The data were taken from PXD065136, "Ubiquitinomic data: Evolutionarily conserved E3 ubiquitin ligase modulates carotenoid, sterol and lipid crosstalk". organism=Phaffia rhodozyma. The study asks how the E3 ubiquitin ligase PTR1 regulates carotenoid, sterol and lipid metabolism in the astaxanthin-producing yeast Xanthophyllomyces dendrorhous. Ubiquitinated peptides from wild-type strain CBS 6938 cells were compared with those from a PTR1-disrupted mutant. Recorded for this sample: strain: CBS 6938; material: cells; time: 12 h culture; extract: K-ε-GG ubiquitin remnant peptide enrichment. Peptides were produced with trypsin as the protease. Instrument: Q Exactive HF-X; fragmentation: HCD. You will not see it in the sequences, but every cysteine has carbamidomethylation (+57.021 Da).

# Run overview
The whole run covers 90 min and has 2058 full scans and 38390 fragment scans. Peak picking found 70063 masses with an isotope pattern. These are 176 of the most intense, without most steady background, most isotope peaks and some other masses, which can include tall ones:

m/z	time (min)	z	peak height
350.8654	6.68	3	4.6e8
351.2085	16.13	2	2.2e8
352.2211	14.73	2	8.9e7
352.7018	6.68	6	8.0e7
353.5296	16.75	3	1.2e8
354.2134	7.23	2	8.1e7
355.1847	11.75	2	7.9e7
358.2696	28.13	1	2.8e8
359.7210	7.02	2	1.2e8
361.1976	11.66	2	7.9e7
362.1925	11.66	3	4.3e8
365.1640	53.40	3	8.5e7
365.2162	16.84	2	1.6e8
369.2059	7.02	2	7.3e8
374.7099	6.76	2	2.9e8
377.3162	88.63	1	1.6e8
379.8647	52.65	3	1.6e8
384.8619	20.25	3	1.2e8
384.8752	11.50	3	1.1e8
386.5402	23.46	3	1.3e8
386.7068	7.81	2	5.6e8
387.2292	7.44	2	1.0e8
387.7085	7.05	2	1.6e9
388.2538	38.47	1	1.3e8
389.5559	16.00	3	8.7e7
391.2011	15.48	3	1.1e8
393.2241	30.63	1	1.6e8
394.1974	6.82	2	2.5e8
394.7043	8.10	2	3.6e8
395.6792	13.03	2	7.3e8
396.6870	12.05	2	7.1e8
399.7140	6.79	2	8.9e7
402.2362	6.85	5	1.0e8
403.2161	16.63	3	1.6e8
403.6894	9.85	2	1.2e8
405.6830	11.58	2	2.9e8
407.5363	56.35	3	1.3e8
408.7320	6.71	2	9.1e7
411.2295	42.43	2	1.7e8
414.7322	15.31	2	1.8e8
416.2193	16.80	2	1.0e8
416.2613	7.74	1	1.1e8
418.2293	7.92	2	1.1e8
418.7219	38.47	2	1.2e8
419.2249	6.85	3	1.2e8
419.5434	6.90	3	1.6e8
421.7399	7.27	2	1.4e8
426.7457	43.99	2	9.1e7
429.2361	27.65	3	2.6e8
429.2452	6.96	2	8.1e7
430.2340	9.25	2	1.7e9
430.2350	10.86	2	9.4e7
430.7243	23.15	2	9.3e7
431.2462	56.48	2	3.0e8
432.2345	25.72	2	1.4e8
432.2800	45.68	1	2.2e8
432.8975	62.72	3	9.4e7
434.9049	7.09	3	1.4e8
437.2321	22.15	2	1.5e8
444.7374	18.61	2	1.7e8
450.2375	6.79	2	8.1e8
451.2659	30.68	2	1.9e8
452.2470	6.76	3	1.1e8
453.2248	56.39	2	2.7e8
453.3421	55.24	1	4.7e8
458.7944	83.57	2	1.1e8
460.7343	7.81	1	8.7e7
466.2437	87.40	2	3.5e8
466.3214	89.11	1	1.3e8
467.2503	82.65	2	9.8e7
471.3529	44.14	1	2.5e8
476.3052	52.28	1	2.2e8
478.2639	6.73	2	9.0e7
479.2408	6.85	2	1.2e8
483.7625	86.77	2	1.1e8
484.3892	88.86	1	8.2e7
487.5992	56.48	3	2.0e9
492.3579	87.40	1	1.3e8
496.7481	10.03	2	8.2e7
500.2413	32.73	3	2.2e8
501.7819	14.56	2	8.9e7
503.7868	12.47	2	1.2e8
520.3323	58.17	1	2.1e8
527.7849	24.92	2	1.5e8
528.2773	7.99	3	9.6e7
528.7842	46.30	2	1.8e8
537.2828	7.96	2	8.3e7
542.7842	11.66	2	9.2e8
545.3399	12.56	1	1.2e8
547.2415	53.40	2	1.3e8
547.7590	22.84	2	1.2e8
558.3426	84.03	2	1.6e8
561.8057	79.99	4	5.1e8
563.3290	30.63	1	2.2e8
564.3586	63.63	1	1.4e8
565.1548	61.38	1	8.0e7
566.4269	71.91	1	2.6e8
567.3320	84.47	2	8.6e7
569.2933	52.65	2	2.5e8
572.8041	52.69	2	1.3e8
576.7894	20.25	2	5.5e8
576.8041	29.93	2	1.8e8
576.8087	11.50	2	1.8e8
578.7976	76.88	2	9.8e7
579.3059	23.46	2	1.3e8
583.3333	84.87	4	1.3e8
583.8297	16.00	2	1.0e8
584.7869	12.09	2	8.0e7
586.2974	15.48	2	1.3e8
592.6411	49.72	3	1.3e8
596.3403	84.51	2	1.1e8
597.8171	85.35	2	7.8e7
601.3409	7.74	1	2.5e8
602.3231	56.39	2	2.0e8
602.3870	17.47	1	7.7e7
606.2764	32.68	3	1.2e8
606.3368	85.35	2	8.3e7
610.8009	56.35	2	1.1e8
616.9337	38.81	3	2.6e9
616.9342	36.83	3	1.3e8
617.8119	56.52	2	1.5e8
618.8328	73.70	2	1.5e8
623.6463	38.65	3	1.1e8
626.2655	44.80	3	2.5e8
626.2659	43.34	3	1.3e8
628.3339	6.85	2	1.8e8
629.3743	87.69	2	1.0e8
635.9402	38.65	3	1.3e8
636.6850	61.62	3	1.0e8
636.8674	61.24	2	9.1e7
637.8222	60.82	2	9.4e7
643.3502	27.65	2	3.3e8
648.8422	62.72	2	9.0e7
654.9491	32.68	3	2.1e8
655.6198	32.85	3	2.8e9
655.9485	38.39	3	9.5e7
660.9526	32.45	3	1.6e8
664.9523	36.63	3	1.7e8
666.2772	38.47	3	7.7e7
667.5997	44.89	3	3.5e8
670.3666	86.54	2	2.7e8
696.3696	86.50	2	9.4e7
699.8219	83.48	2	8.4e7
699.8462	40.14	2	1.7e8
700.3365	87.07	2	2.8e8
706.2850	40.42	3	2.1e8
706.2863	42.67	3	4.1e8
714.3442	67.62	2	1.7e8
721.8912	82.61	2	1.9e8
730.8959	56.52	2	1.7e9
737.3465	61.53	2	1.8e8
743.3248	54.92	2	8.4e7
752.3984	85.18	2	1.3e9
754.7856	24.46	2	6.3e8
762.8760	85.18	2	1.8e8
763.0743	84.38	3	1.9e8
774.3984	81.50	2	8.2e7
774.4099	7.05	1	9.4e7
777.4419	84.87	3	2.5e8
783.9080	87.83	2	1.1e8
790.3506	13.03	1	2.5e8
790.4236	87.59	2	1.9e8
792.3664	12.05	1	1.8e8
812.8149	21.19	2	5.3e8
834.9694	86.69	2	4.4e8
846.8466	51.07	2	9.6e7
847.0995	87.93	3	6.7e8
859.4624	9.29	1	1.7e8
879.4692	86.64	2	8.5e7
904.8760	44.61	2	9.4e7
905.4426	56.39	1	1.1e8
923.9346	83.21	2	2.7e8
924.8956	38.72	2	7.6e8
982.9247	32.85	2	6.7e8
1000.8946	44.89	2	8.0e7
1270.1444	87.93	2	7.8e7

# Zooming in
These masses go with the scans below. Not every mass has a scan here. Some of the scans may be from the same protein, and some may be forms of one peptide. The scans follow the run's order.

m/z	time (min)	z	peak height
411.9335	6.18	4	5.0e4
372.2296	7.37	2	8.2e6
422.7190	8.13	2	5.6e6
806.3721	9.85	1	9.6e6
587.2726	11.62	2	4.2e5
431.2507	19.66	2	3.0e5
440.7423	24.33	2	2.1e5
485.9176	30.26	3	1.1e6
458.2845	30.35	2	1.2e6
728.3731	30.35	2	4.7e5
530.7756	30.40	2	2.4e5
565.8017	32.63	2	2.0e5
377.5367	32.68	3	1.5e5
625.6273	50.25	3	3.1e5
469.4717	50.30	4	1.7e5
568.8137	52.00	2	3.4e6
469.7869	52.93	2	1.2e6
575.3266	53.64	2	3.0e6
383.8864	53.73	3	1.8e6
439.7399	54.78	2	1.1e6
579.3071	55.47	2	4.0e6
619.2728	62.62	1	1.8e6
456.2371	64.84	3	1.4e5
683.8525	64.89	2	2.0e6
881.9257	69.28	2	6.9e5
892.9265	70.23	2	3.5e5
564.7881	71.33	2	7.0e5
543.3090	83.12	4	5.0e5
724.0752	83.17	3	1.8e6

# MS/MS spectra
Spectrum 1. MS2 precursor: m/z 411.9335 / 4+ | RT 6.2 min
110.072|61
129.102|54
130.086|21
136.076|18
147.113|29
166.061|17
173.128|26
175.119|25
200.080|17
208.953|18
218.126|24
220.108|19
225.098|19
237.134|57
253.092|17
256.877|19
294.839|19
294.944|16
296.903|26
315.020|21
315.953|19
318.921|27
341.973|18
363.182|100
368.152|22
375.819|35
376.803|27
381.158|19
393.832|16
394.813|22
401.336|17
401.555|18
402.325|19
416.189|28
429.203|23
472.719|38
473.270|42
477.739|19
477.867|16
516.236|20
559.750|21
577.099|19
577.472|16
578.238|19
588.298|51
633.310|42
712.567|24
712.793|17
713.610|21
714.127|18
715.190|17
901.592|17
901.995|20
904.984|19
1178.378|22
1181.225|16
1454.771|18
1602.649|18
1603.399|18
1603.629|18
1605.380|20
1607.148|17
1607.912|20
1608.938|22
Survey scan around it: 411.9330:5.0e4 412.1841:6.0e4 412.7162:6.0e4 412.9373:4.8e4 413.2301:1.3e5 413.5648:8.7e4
Matches:
1. HSSSQSSSSHGHYTR (confidence 99%)
Protein: Uncharacterized protein (A0A0F7SWL6, Phaffia rhodozyma)
Interpreted peaks: imm(H) at 110.07; y_5 at 633.31; y_8++ at 472.72; y_11+++ at 416.19; y_1 at 175.12; y_7++ at 429.20; y_10++ at 559.75; y_9++ at 516.24; b_2 at 225.10; imm(Y) at 136.08

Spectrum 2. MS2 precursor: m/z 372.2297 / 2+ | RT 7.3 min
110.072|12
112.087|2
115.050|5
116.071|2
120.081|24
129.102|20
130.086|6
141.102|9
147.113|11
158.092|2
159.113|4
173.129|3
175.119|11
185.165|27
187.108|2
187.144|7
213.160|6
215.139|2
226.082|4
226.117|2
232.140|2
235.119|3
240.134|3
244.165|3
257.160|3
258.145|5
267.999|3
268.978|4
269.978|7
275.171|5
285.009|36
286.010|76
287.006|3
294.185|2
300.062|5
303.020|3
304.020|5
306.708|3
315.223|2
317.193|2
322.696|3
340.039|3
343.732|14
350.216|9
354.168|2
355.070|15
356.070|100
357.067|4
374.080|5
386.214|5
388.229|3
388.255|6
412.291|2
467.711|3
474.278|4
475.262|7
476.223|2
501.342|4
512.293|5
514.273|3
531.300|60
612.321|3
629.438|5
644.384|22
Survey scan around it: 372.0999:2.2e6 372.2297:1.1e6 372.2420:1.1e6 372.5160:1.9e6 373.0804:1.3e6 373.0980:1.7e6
Matches: no peptide assigned

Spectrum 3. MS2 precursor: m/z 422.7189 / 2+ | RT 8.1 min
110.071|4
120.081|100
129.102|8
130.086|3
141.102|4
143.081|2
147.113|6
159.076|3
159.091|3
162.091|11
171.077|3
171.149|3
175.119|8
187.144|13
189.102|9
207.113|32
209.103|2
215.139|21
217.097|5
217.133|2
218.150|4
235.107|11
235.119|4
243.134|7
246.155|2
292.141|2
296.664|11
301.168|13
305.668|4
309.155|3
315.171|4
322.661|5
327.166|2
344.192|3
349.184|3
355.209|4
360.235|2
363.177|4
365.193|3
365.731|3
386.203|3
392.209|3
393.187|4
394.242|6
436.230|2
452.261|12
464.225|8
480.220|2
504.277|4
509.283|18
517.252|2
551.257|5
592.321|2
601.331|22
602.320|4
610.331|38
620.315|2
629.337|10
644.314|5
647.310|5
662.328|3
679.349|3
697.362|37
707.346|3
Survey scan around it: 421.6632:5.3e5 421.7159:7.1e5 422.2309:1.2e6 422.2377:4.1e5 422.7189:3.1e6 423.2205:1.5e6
Matches:
1. FSTGPHAK (confidence 99%)
Protein: type I protein arginine methyltransferase (A0A0F7SIC6, Phaffia rhodozyma)
Interpreted peaks: imm(F) at 120.08; y_6 at 610.33; y_7 at 697.36; a_2 at 207.11; y_5 at 509.28; y_4 at 452.26; y_6-H2O++ at 296.66; b_2 at 235.11; y_1-H2O at 129.10; y_1 at 147.11; b_2-H2O at 217.10; y_2 at 218.15; y_3 at 355.21; y_6++ at 305.67; int GPHA at 363.18; int TGPH at 393.19; imm(H) at 110.07; int PH at 235.12; y_1-NH3 at 130.09; y_7++ at 349.18; y_7-H2O at 679.35; int TG at 159.08; y_6-H2O at 592.32; int HA at 209.10; int GPH at 292.14

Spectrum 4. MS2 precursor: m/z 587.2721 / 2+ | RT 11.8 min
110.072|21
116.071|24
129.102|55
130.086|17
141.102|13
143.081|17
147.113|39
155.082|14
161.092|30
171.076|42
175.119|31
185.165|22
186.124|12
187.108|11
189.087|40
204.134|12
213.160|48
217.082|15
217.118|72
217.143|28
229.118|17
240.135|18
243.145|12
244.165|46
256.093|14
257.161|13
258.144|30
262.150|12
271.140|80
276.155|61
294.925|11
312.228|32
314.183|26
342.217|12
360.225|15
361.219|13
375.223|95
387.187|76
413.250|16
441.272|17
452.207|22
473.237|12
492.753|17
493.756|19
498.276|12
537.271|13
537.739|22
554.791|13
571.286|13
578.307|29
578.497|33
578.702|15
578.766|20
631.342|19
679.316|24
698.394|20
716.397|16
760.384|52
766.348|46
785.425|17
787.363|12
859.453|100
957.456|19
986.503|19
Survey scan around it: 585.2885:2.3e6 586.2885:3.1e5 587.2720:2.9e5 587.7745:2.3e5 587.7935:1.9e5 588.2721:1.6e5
Matches:
1. VGNHSSGSWSR (confidence 85%)
Protein: DUF7704 domain-containing protein (A0A0F7SSI8, Phaffia rhodozyma)
Interpreted peaks: b_3 at 271.14; a_2 at 129.10; y_7 at 766.35; y_1 at 175.12; y_6 at 679.32; y_8++ at 452.21; y_10++ at 537.74; imm(H) at 110.07; a_3 at 243.15; y_2 at 262.15

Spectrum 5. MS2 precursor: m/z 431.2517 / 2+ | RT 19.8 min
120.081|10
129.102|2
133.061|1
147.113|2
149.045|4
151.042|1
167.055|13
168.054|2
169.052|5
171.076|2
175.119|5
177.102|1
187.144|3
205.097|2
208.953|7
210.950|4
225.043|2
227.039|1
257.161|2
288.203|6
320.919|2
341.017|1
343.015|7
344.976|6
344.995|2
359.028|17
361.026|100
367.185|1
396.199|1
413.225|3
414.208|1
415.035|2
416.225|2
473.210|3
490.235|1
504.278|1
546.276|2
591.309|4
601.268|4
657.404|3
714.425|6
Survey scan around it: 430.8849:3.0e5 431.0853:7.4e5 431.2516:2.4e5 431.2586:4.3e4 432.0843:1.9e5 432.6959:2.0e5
Matches:
1. FGGSLRPK (confidence 90%)
Protein: DUF7704 domain-containing protein (A0A0F7SSI8, Phaffia rhodozyma)
Interpreted peaks: imm(F) at 120.08; y_7 at 714.43; y_6 at 657.40; y_1 at 147.11; y_1-H2O at 129.10; b_2 at 205.10; a_2 at 177.10
Likely co-fragmented peptide: SRNDQVSTDLR [z=3] - y_1 at 175.12; y_2 at 288.20; b_4 at 473.21; y_4 at 504.28; y_5 at 591.31; b_5 at 601.27

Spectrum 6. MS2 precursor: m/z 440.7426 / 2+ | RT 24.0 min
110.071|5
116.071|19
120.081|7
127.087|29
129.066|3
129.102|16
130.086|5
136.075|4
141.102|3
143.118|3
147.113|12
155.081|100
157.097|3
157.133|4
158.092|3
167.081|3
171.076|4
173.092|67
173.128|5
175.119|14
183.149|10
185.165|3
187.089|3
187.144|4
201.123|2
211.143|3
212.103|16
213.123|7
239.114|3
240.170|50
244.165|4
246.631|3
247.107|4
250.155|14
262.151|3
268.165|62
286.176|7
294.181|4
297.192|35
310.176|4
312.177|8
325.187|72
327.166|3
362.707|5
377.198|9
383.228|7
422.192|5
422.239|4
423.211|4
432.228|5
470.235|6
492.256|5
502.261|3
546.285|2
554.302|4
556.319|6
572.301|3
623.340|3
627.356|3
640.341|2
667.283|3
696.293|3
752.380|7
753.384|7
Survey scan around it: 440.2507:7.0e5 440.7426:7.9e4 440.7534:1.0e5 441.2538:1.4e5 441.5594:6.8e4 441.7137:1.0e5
Matches:
1. KEDLTFK (confidence 85%)
Protein: type I protein arginine methyltransferase (A0A0F7SIC6, Phaffia rhodozyma)
Interpreted peaks: y_1-H2O at 129.10; y_1 at 147.11; y_5++ at 312.18; imm(F) at 120.08; y_6 at 752.38; y_1-NH3 at 130.09; precursor-NH3++ at 432.23; y_2 at 294.18; y_5 at 623.34

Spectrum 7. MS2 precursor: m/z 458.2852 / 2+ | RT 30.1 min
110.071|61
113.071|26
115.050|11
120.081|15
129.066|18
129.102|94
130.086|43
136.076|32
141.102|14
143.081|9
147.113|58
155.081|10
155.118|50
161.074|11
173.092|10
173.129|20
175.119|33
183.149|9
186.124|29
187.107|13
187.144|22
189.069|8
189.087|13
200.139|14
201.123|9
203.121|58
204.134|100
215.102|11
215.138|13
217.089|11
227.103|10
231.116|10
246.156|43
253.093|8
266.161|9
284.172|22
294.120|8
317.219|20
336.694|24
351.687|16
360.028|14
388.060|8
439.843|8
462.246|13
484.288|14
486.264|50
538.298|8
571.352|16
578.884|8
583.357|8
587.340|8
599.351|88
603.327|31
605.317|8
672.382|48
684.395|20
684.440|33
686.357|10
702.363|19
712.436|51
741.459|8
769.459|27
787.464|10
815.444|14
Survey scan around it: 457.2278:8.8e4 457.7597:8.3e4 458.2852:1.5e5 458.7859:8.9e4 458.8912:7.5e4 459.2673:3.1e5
Matches: unidentified

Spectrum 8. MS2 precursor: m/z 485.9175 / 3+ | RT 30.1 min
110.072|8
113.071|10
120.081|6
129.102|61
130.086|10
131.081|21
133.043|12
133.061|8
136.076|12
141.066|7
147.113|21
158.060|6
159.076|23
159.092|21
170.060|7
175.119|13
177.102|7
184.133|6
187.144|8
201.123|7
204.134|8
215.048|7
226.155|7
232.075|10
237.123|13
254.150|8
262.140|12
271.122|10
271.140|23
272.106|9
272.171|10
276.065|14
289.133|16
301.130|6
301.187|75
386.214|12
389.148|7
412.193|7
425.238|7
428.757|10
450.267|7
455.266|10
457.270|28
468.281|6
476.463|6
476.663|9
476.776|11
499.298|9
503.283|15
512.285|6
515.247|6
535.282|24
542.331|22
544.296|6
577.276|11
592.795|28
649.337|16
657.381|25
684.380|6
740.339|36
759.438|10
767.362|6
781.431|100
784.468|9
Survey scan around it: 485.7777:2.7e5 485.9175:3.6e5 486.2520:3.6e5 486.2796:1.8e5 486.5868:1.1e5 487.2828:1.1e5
Matches:
1. GTLDCKPNAINPR (confidence 99%)
Protein: type I protein arginine methyltransferase (A0A0F7SIC6, Phaffia rhodozyma)
Interpreted peaks: y_7 at 781.43; b_11++ at 592.80; y_9++ at 535.28; b_2 at 159.08; a_2 at 131.08; y_11++ at 649.34; y_1 at 175.12; imm(C(cam)) at 133.04; y_3 at 386.21; y_8++ at 455.27; y_2 at 272.17; y_4 at 499.30; b_3-H2O at 254.15; int LDC at 389.15; b_2-H2O at 141.07; y_6 at 684.38

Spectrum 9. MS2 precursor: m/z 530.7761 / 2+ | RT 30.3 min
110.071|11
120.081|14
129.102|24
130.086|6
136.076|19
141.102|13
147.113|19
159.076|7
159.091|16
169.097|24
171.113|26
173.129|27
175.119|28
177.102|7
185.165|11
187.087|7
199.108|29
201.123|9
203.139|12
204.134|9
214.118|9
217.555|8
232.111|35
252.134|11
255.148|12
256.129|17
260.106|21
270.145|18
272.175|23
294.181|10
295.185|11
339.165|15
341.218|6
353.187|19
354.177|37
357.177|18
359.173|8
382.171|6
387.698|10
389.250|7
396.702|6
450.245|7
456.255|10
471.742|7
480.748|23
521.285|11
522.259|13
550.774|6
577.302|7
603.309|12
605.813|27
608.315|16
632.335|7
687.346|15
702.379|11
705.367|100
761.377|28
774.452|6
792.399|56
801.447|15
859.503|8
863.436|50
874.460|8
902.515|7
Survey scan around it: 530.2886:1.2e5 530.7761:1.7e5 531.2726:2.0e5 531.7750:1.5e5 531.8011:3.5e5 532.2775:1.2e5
Matches:
1. CVVVGDGAVGK (confidence 80%)
Protein: Small gtpase rac1p (A0A0F7SGC2, Phaffia rhodozyma), if the peptide is right
Interpreted peaks: a_2 at 232.11; y_1-H2O at 129.10; b_2 at 260.11; y_1 at 147.11; y_9 at 801.45; precursor-NH3++ at 522.26; y_7 at 603.31; y_8 at 702.38; y_2 at 204.13; b_3 at 359.17; y_1-NH3 at 130.09
Likely co-fragmented peptide: TPASPSAGFAR [z=2] - y_1 at 175.12; b_2 at 199.11; b_3 at 270.15; b_4 at 357.18; y_4 at 450.25; y_5 at 521.29; y_6 at 608.32; y_7 at 705.37; y_8 at 792.40; y_9 at 863.44

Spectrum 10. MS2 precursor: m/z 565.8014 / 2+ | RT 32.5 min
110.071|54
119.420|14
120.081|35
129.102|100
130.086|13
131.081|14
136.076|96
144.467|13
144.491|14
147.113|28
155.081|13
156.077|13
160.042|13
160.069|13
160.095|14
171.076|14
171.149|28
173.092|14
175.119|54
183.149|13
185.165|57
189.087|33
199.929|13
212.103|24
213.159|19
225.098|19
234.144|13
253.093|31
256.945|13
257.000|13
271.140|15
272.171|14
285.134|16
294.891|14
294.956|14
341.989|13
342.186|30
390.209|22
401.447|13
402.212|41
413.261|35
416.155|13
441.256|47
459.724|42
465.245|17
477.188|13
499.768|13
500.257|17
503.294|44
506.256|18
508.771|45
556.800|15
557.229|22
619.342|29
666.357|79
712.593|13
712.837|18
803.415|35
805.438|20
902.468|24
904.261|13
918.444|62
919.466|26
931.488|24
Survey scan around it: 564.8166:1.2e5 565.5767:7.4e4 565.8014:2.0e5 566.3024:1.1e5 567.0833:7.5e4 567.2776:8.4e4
Matches:
1. LVDHYLSQR (confidence 99%)
Protein: 1 domain protein (A0A0F7SSN5, Phaffia rhodozyma)
Interpreted peaks: imm(Y) at 136.08; y_5 at 666.36; y_7 at 918.44; a_2 at 185.17; imm(H) at 110.07; y_1 at 175.12; y_4 at 503.29; y_7++ at 459.72; y_6++ at 402.21; y_6 at 803.42; y_3 at 390.21; b_2 at 213.16; y_8-H2O++ at 500.26; b_4 at 465.25; precursor-H2O++ at 556.80; int DHY at 416.16

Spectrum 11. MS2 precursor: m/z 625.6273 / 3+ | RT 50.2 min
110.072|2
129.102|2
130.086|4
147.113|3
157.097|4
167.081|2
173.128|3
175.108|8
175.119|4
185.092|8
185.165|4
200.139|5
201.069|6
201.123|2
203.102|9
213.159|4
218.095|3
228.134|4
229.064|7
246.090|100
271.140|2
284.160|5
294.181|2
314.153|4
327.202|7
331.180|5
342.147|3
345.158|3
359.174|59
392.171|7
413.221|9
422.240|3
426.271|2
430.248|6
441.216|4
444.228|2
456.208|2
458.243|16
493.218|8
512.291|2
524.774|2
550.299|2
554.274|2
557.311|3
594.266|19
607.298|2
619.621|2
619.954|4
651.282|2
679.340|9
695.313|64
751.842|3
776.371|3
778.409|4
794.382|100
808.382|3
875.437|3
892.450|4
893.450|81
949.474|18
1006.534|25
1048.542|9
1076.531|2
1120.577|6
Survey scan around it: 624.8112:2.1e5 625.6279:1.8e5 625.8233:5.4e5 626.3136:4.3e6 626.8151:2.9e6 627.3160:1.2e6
Matches:
1. QMLSDSHGVQTHMTFR (confidence 90%)
Protein: Predicted haloacid-halidohydrolase and related hydrolases (A0A0F7SPW7, Phaffia rhodozyma)
Interpreted peaks: precursor-NH3+++ at 619.95; y_1 at 175.12; y_14++ at 808.38; y_13++ at 751.84; y_9 at 1076.53; precursor-H2O+++ at 619.62; imm(H) at 110.07; y_4 at 554.27; y_10++ at 607.30
Likely co-fragmented peptide: MNIVVTTTGCR [z=2] - b_2 at 246.09; b_3 at 359.17; y_3 at 392.17; b_4 at 458.24; y_4 at 493.22; b_5 at 557.31; y_5 at 594.27; y_6 at 695.31; y_7 at 794.38; y_8 at 893.45; y_9 at 1006.53; y_10 at 1120.58

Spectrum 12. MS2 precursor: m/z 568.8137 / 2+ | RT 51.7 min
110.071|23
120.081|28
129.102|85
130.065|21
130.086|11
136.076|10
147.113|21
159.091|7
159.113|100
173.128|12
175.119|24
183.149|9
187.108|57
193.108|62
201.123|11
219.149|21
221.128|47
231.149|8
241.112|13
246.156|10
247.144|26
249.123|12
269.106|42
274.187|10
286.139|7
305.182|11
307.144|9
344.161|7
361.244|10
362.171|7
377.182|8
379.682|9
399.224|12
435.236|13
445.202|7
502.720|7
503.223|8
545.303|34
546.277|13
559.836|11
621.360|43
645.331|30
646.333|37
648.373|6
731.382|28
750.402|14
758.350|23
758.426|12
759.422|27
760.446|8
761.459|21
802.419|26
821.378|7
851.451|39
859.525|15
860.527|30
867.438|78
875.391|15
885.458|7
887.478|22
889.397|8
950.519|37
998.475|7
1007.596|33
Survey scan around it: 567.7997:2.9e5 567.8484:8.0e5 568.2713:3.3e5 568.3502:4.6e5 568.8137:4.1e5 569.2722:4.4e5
Matches:
1. SVVTEPYTIK (confidence 99%)
Protein: type I protein arginine methyltransferase (A0A0F7SIC6, Phaffia rhodozyma)
Interpreted peaks: a_2 at 159.11; y_1-H2O at 129.10; b_2 at 187.11; y_5 at 621.36; y_7 at 851.45; y_8 at 950.52; y_1 at 147.11; y_6 at 750.40; y_1-NH3 at 130.09; y_3 at 361.24; imm(Y) at 136.08; int PYT at 362.17; int PYT-H2O at 344.16

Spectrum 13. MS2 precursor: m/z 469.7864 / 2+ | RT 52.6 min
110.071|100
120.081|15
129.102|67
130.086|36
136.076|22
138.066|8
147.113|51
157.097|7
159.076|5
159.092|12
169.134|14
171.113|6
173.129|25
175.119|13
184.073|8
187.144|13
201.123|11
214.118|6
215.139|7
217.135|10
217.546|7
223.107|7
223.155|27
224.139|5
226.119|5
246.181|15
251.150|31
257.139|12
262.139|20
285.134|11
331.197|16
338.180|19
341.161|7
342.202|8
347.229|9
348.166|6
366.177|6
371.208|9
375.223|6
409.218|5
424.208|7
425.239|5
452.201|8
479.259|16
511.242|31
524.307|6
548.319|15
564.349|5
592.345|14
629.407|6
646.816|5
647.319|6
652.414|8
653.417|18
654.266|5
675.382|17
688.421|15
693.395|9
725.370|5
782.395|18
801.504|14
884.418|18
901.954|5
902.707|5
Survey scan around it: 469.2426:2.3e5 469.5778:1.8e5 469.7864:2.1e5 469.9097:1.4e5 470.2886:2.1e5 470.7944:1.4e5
Matches:
1. HLDLLTVK (confidence 99%)
Protein: type I protein arginine methyltransferase (A0A0F7SIC6, Phaffia rhodozyma)
Interpreted peaks: imm(H) at 110.07; y_1-H2O at 129.10; y_1 at 147.11; y_1-NH3 at 130.09; b_2 at 251.15; a_2 at 223.16; int TV-CO at 173.13; a_3 at 338.18; b_6-H2O at 675.38; b_4 at 479.26; y_2 at 246.18; y_6 at 688.42; y_7 at 801.50; b_5 at 592.35; int LT-CO at 187.14; int TV at 201.12; y_3 at 347.23; b_6 at 693.40; int LDL at 342.20; int LT at 215.14; b_3-H2O at 348.17; b_3 at 366.18; a_5 at 564.35

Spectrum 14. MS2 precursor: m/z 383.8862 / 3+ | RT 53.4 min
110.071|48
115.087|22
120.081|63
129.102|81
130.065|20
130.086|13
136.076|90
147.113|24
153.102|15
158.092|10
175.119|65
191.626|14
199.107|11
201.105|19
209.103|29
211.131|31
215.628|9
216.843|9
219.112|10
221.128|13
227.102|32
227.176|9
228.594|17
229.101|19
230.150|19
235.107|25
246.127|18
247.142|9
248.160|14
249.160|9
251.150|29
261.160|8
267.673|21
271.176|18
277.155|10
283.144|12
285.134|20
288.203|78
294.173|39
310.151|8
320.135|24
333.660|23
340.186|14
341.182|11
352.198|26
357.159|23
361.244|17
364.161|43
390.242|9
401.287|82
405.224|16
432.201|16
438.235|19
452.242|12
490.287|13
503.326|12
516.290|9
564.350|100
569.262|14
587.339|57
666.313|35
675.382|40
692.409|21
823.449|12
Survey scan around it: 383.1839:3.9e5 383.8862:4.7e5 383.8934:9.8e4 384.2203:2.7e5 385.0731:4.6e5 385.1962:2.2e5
Matches:
1. TKPMQYLLR (confidence 99%)
Protein: 1 domain protein (A0A0F7SSN5, Phaffia rhodozyma)
Interpreted peaks: y_4 at 564.35; imm(Y) at 136.08; y_3 at 401.29; y_2 at 288.20; y_1 at 175.12; y_5-NH3 at 675.38; int PMQ at 357.16; y_5 at 692.41; b_2 at 230.15; y_2-NH3 at 271.18; y_7-NH3++ at 452.24; y_6 at 823.45; y_1-NH3 at 158.09; int YLL at 390.24; y_8-NH3++ at 516.29

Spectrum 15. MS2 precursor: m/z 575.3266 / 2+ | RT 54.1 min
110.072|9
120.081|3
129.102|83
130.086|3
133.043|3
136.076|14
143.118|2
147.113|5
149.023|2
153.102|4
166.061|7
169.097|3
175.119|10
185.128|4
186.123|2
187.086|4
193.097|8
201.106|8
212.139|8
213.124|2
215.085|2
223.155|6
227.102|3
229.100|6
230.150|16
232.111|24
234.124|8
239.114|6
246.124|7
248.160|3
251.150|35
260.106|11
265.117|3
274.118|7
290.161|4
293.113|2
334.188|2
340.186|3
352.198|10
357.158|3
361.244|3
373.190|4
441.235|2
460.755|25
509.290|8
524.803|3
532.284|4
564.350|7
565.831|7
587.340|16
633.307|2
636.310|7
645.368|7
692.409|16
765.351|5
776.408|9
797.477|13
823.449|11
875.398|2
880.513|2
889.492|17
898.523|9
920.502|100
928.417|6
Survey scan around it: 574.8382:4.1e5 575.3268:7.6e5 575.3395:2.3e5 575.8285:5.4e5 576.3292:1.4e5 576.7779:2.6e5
Same neutral mass as scan 14, in a different charge state. Shared peaks include that scan's b_2, y_1, y_4, y_5 and y_6.
Matches:
1. TKPMQYLLR (confidence 99%)
Protein: 1 domain protein (A0A0F7SSN5, Phaffia rhodozyma)
Interpreted peaks: y_7 at 920.50; y_7++ at 460.76; y_5 at 692.41; b_2 at 230.15; imm(Y) at 136.08; y_6 at 823.45; y_1 at 175.12; b_2-H2O at 212.14; y_4 at 564.35; int PMQ at 357.16; y_8++ at 524.80; b_2-NH3 at 213.12; int PMQYL at 633.31
Likely co-fragmented peptide: CVLMLQQTR [z=2] - b_2 at 260.11; b_3 at 373.19; y_4 at 532.28; y_5 at 645.37; y_6 at 776.41; y_7 at 889.49

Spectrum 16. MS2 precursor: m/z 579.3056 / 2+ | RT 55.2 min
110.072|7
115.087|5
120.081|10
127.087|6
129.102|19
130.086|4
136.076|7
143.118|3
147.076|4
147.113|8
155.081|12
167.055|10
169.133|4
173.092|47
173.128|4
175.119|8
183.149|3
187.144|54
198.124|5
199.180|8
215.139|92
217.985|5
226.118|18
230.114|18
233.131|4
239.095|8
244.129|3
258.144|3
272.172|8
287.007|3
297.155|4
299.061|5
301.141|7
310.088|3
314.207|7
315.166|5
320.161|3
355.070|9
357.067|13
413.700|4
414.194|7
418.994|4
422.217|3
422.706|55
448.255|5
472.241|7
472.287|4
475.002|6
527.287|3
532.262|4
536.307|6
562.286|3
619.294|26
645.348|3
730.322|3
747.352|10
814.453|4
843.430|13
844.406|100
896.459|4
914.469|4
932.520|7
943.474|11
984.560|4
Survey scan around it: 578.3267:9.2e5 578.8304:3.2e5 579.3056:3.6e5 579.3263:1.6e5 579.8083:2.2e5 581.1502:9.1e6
Matches:
1. TLVPQSGWGGR (confidence 99%)
Protein: Probable 26S proteasome regulatory subunit p27 (A0A0F7SP01, Phaffia rhodozyma)
Interpreted peaks: y_8 at 844.41; b_2 at 215.14; y_8++ at 422.71; a_2 at 187.14; y_6 at 619.29; int PQ at 226.12; y_9 at 943.47; y_7 at 747.35; y_1 at 175.12; y_9++ at 472.24; y_8-NH3++ at 414.19; b_3 at 314.21; int PQ-CO at 198.12; y_8-H2O++ at 413.70; y_5 at 532.26; y_7-NH3 at 730.32

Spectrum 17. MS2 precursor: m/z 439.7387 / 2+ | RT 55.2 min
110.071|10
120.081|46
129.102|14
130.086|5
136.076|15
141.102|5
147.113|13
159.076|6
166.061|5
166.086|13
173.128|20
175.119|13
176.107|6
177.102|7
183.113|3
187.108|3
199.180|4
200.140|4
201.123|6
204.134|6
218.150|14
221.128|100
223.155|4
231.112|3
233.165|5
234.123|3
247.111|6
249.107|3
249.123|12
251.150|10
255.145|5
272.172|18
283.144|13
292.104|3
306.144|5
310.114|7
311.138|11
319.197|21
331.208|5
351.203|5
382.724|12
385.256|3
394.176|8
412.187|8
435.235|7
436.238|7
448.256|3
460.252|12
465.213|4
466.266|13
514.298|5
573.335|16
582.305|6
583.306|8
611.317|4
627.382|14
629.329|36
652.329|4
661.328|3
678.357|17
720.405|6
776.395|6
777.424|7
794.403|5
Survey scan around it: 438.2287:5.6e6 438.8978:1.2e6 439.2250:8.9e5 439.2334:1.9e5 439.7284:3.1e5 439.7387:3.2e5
Matches:
1. TGFLEVGR (confidence 95%)
2. TGFLDAVR (confidence 5%)
Protein: Predicted mitochondrial carrier protein (A0A0F7SEZ0, Phaffia rhodozyma)
Interpreted peaks, taking the likeliest candidate: imm(F) at 120.08; b_6-H2O at 629.33; y_5 at 573.34; y_1 at 175.12; y_4 at 460.25; y_7 at 777.42; b_2 at 159.08; y_6 at 720.41; y_3 at 331.21; b_3 at 306.14
Likely co-fragmented peptide: TFYFTAK [z=2] - y_1 at 147.11; y_2 at 218.15; b_2 at 249.12; y_3 at 319.20; b_3 at 412.19; y_4 at 466.27; y_6 at 776.40

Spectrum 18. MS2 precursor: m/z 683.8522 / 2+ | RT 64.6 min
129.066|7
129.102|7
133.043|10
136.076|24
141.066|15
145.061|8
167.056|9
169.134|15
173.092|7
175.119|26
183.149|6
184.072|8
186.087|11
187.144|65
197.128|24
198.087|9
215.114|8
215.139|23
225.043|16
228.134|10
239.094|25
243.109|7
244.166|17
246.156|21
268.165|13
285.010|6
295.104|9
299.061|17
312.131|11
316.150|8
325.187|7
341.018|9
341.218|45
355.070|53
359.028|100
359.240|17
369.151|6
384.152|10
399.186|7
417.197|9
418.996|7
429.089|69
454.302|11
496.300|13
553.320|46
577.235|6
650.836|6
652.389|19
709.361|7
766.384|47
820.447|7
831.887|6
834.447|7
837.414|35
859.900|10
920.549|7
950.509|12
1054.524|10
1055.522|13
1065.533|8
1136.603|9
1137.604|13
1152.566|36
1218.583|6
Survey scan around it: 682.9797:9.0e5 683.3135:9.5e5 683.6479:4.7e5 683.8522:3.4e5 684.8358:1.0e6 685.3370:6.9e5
Matches:
1. TLSDLAGSYAVNR (confidence 99%)
Protein: 1 domain protein (A0A0F7SSN5, Phaffia rhodozyma)
Interpreted peaks: a_2 at 187.14; y_7 at 766.38; y_11 at 1152.57; y_8 at 837.41; y_1 at 175.12; imm(Y) at 136.08; b_2-H2O at 197.13; b_2 at 215.14; y_9 at 950.51; b_4 at 417.20; y_10 at 1065.53; int LSD at 316.15; b_4-H2O at 399.19; y_6 at 709.36

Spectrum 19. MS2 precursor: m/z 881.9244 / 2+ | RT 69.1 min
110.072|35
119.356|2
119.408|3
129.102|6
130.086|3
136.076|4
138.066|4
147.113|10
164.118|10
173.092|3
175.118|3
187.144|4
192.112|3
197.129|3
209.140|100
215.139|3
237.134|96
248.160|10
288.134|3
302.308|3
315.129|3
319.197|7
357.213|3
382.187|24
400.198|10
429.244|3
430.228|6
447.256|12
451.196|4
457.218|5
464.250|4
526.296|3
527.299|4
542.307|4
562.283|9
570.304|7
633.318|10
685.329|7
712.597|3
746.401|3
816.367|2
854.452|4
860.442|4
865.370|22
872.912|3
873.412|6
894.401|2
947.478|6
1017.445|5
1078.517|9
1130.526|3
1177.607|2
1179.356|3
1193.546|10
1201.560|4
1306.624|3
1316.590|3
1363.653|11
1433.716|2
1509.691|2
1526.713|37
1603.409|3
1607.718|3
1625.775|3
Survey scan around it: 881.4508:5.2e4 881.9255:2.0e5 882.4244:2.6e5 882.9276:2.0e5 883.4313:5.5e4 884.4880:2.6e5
Matches:
1. HVYGIDMSNIADQATK (confidence 99%)
Protein: type I protein arginine methyltransferase (A0A0F7SIC6, Phaffia rhodozyma)
Interpreted peaks: a_2 at 209.14; b_2 at 237.13; y_14 at 1526.71; imm(H) at 110.07; b_3-H2O at 382.19; y_4 at 447.26; y_13 at 1363.65; b_3 at 400.20; y_11 at 1193.55; y_2 at 248.16; y_6 at 633.32; y_1 at 147.11; y_10 at 1078.52; y_5 at 562.28; b_6 at 685.33; y_3 at 319.20; b_5 at 570.30; y_9 at 947.48; precursor-NH3++ at 873.41; y_1-H2O at 129.10; y_4-NH3 at 430.23; b_4 at 457.22; b_9 at 1017.45; a_5 at 542.31; y_8 at 860.44; imm(Y) at 136.08; b_11 at 1201.56; y_12 at 1306.62; b_12 at 1316.59; y_15 at 1625.78; int ADQ at 315.13; y_7 at 746.40; y_4-H2O at 429.24; b_10 at 1130.53; int AT at 173.09; precursor-H2O++ at 872.91; y_1-NH3 at 130.09; y_14-NH3 at 1509.69; b_7 at 816.37

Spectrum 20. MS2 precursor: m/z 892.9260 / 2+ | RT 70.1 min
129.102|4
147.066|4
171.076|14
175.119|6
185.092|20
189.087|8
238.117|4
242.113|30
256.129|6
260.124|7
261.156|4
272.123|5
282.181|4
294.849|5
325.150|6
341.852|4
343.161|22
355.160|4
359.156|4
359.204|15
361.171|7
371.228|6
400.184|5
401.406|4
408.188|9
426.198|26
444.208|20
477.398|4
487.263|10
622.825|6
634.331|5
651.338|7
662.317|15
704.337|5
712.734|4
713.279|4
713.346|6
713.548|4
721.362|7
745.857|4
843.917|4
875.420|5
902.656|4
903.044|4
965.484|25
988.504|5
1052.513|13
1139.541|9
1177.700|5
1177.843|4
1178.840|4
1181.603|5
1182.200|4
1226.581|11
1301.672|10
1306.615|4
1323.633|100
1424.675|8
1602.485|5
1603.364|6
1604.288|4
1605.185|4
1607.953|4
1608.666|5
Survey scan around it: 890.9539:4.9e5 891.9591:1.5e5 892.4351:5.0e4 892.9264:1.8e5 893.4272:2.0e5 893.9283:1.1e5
Matches:
1. TSATTPSSSPFSFGAPSR (confidence 99%)
Protein: 1 domain protein (A0A0F7SSN5, Phaffia rhodozyma)
Interpreted peaks: y_13 at 1323.63; b_3-H2O at 242.11; y_9 at 965.48; b_4-H2O at 343.16; b_5-H2O at 444.21; int PS at 185.09; y_13++ at 662.32; y_3 at 359.20; b_2-H2O at 171.08; y_10 at 1052.51; y_12 at 1226.58; y_5 at 487.26; y_11 at 1139.54; y_14 at 1424.68; b_2 at 189.09; b_3 at 260.12; b_4 at 361.17; y_7 at 721.36; int APS at 256.13; y_1 at 175.12; int PSS at 272.12; y_6 at 634.33; y_7-NH3 at 704.34; int APS-H2O at 238.12; int PSSS at 359.16; y_13-NH3 at 1306.62

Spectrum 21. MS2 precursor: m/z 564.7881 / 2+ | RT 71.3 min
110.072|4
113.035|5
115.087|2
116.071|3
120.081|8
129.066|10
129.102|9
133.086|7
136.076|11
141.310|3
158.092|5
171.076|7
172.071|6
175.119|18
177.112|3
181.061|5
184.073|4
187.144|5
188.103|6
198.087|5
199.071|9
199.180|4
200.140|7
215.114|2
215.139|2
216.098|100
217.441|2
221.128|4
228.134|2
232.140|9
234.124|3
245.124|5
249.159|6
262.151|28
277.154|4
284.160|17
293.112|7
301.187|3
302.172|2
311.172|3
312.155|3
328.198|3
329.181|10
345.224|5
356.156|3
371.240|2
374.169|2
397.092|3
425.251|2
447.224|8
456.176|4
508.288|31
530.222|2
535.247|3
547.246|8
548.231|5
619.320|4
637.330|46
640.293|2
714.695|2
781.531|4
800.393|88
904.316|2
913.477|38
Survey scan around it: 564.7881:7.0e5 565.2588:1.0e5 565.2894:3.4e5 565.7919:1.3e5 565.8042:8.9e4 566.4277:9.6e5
Matches:
1. TNIYEYIGR (confidence 99%)
Protein: Protein involved in DNA repair (A0A0F7SQR5, Phaffia rhodozyma)
Interpreted peaks: b_2 at 216.10; y_6 at 800.39; y_5 at 637.33; y_7 at 913.48; y_4 at 508.29; y_1 at 175.12; imm(Y) at 136.08; b_3 at 329.18; y_2 at 232.14; b_2-NH3 at 199.07; int NI-CO at 200.14; int YE at 293.11; a_2 at 188.10; int IY-CO at 249.16; y_1-NH3 at 158.09; y_3 at 345.22; b_2-H2O at 198.09; int IY at 277.15; y_5-H2O at 619.32; int YEY at 456.18; b_3-NH3 at 312.16; y_3-NH3 at 328.20; a_3 at 301.19; b_3-H2O at 311.17; int NI at 228.13; y_2-NH3 at 215.11

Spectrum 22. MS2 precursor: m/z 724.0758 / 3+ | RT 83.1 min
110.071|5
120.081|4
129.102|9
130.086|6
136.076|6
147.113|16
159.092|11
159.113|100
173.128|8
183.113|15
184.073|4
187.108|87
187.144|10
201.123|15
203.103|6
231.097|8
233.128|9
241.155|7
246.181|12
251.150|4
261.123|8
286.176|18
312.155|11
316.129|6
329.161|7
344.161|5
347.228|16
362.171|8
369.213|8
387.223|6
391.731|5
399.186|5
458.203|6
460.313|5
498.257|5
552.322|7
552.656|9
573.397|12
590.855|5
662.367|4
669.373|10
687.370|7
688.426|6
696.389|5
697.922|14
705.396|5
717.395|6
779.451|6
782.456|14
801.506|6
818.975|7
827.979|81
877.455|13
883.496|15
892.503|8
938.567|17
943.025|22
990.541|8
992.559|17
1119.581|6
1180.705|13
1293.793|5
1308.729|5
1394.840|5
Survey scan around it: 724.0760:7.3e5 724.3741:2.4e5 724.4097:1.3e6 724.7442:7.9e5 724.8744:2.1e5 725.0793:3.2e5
Against scan 12, this peptide measures about 1033.59 Da heavier. Shared peaks include scan 12's b_2 and y_1. Shifted by that mass: scan 12's y_3 to 1394.84 (y_11 here).
Matches:
1. SVVTEPYTIK(gg)HLDLLTVK (confidence 99%)
Protein: type I protein arginine methyltransferase (A0A0F7SIC6, Phaffia rhodozyma)
Interpreted peaks: a_2 at 159.11; b_2 at 187.11; y_13++ at 827.98; y_15++ at 943.03; b_3 at 286.18; y_16++ at 992.56; y_8 at 938.57; y_3 at 347.23; y_1 at 147.11; int VT-H2O at 183.11; int VT at 201.12; y_14-H2O++ at 883.50; y_11++ at 697.92; y_9 at 1180.71; y_5 at 573.40; y_2 at 246.18; int PY-CO at 233.13; y_1-H2O at 129.10; int VT-CO at 173.13; int TE at 231.10; y_14++ at 892.50; b_4-H2O at 369.21; int PYT at 362.17; int PY at 261.12; y_13-H2O++ at 818.98; y_6 at 688.43; int TE-CO at 203.10; imm(Y) at 136.08; b_4 at 387.22; y_1-NH3 at 130.09; y_7 at 801.51; y_12++ at 779.45; int PYTIK(gg) at 717.40; int PYT-H2O at 344.16; b_5-H2O at 498.26; y_9++ at 590.86; y_10 at 1293.79; y_11 at 1394.84; imm(H) at 110.07; y_4 at 460.31; int HL at 251.15

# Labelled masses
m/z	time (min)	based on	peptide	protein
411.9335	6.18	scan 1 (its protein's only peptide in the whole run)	HSSSQSSSSHGHYTR	Uncharacterized protein (A0A0F7SWL6) (rests on one peptide)
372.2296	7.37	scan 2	unknown	-
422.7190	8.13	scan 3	FSTGPHAK	type I protein arginine methyltransferase (A0A0F7SIC6)
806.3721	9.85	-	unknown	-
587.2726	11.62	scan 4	VGNHSSGSWSR	DUF7704 domain-containing protein (A0A0F7SSI8)
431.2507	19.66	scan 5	FGGSLRPK	DUF7704 domain-containing protein (A0A0F7SSI8)
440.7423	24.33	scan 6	KEDLTFK	type I protein arginine methyltransferase (A0A0F7SIC6)
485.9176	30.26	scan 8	GTLDCKPNAINPR	type I protein arginine methyltransferase (A0A0F7SIC6)
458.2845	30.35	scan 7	unknown	-
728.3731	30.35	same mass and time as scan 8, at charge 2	GTLDCKPNAINPR	type I protein arginine methyltransferase (A0A0F7SIC6)
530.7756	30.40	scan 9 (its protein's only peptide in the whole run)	CVVVGDGAVGK (uncertain)	Small gtpase rac1p (A0A0F7SGC2), if the peptide is right (rests on one peptide)
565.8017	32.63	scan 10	LVDHYLSQR	1 domain protein (A0A0F7SSN5)
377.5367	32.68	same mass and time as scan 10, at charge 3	LVDHYLSQR	1 domain protein (A0A0F7SSN5)
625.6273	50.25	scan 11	QMLSDSHGVQTHMTFR	Predicted haloacid-halidohydrolase and related hydrolases (A0A0F7SPW7)
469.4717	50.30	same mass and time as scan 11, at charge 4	QMLSDSHGVQTHMTFR	Predicted haloacid-halidohydrolase and related hydrolases (A0A0F7SPW7)
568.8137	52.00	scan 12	SVVTEPYTIK	type I protein arginine methyltransferase (A0A0F7SIC6)
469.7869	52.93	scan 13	HLDLLTVK	type I protein arginine methyltransferase (A0A0F7SIC6)
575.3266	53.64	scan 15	TKPMQYLLR	1 domain protein (A0A0F7SSN5)
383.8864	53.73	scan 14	TKPMQYLLR	1 domain protein (A0A0F7SSN5)
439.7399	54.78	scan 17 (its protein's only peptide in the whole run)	TGFLEVGR	Predicted mitochondrial carrier protein (A0A0F7SEZ0) (rests on one peptide)
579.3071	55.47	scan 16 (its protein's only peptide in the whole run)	TLVPQSGWGGR	Probable 26S proteasome regulatory subunit p27 (A0A0F7SP01) (rests on one peptide)
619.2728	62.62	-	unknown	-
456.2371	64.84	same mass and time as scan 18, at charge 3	TLSDLAGSYAVNR	1 domain protein (A0A0F7SSN5)
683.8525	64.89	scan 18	TLSDLAGSYAVNR	1 domain protein (A0A0F7SSN5)
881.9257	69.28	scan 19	HVYGIDMSNIADQATK	type I protein arginine methyltransferase (A0A0F7SIC6)
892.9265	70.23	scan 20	TSATTPSSSPFSFGAPSR	1 domain protein (A0A0F7SSN5)
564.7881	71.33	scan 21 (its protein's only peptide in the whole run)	TNIYEYIGR	Protein involved in DNA repair (A0A0F7SQR5) (rests on one peptide)
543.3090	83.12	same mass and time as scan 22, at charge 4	SVVTEPYTIK(gg)HLDLLTVK	type I protein arginine methyltransferase (A0A0F7SIC6)
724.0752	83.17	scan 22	SVVTEPYTIK(gg)HLDLLTVK	type I protein arginine methyltransferase (A0A0F7SIC6)

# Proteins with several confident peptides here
- Scans 3, 6, 8, 12, 13, 19 and 22: 7 peptides of type I protein arginine methyltransferase (A0A0F7SIC6, Phaffia rhodozyma). These scans cover residues 86-101, 217-241, 274-281 and 306-318 of its 347 residues.
- Scans 4 and 5: 2 peptides of DUF7704 domain-containing protein (A0A0F7SSI8, Phaffia rhodozyma). These scans cover residues 201-208 and 218-228 of its 230 residues.
- Scans 10, 14, 15, 18 and 20: 4 peptides of 1 domain protein (A0A0F7SSN5, Phaffia rhodozyma). These scans cover residues 367-375, 400-412, 613-630 and 844-852 of its 875 residues.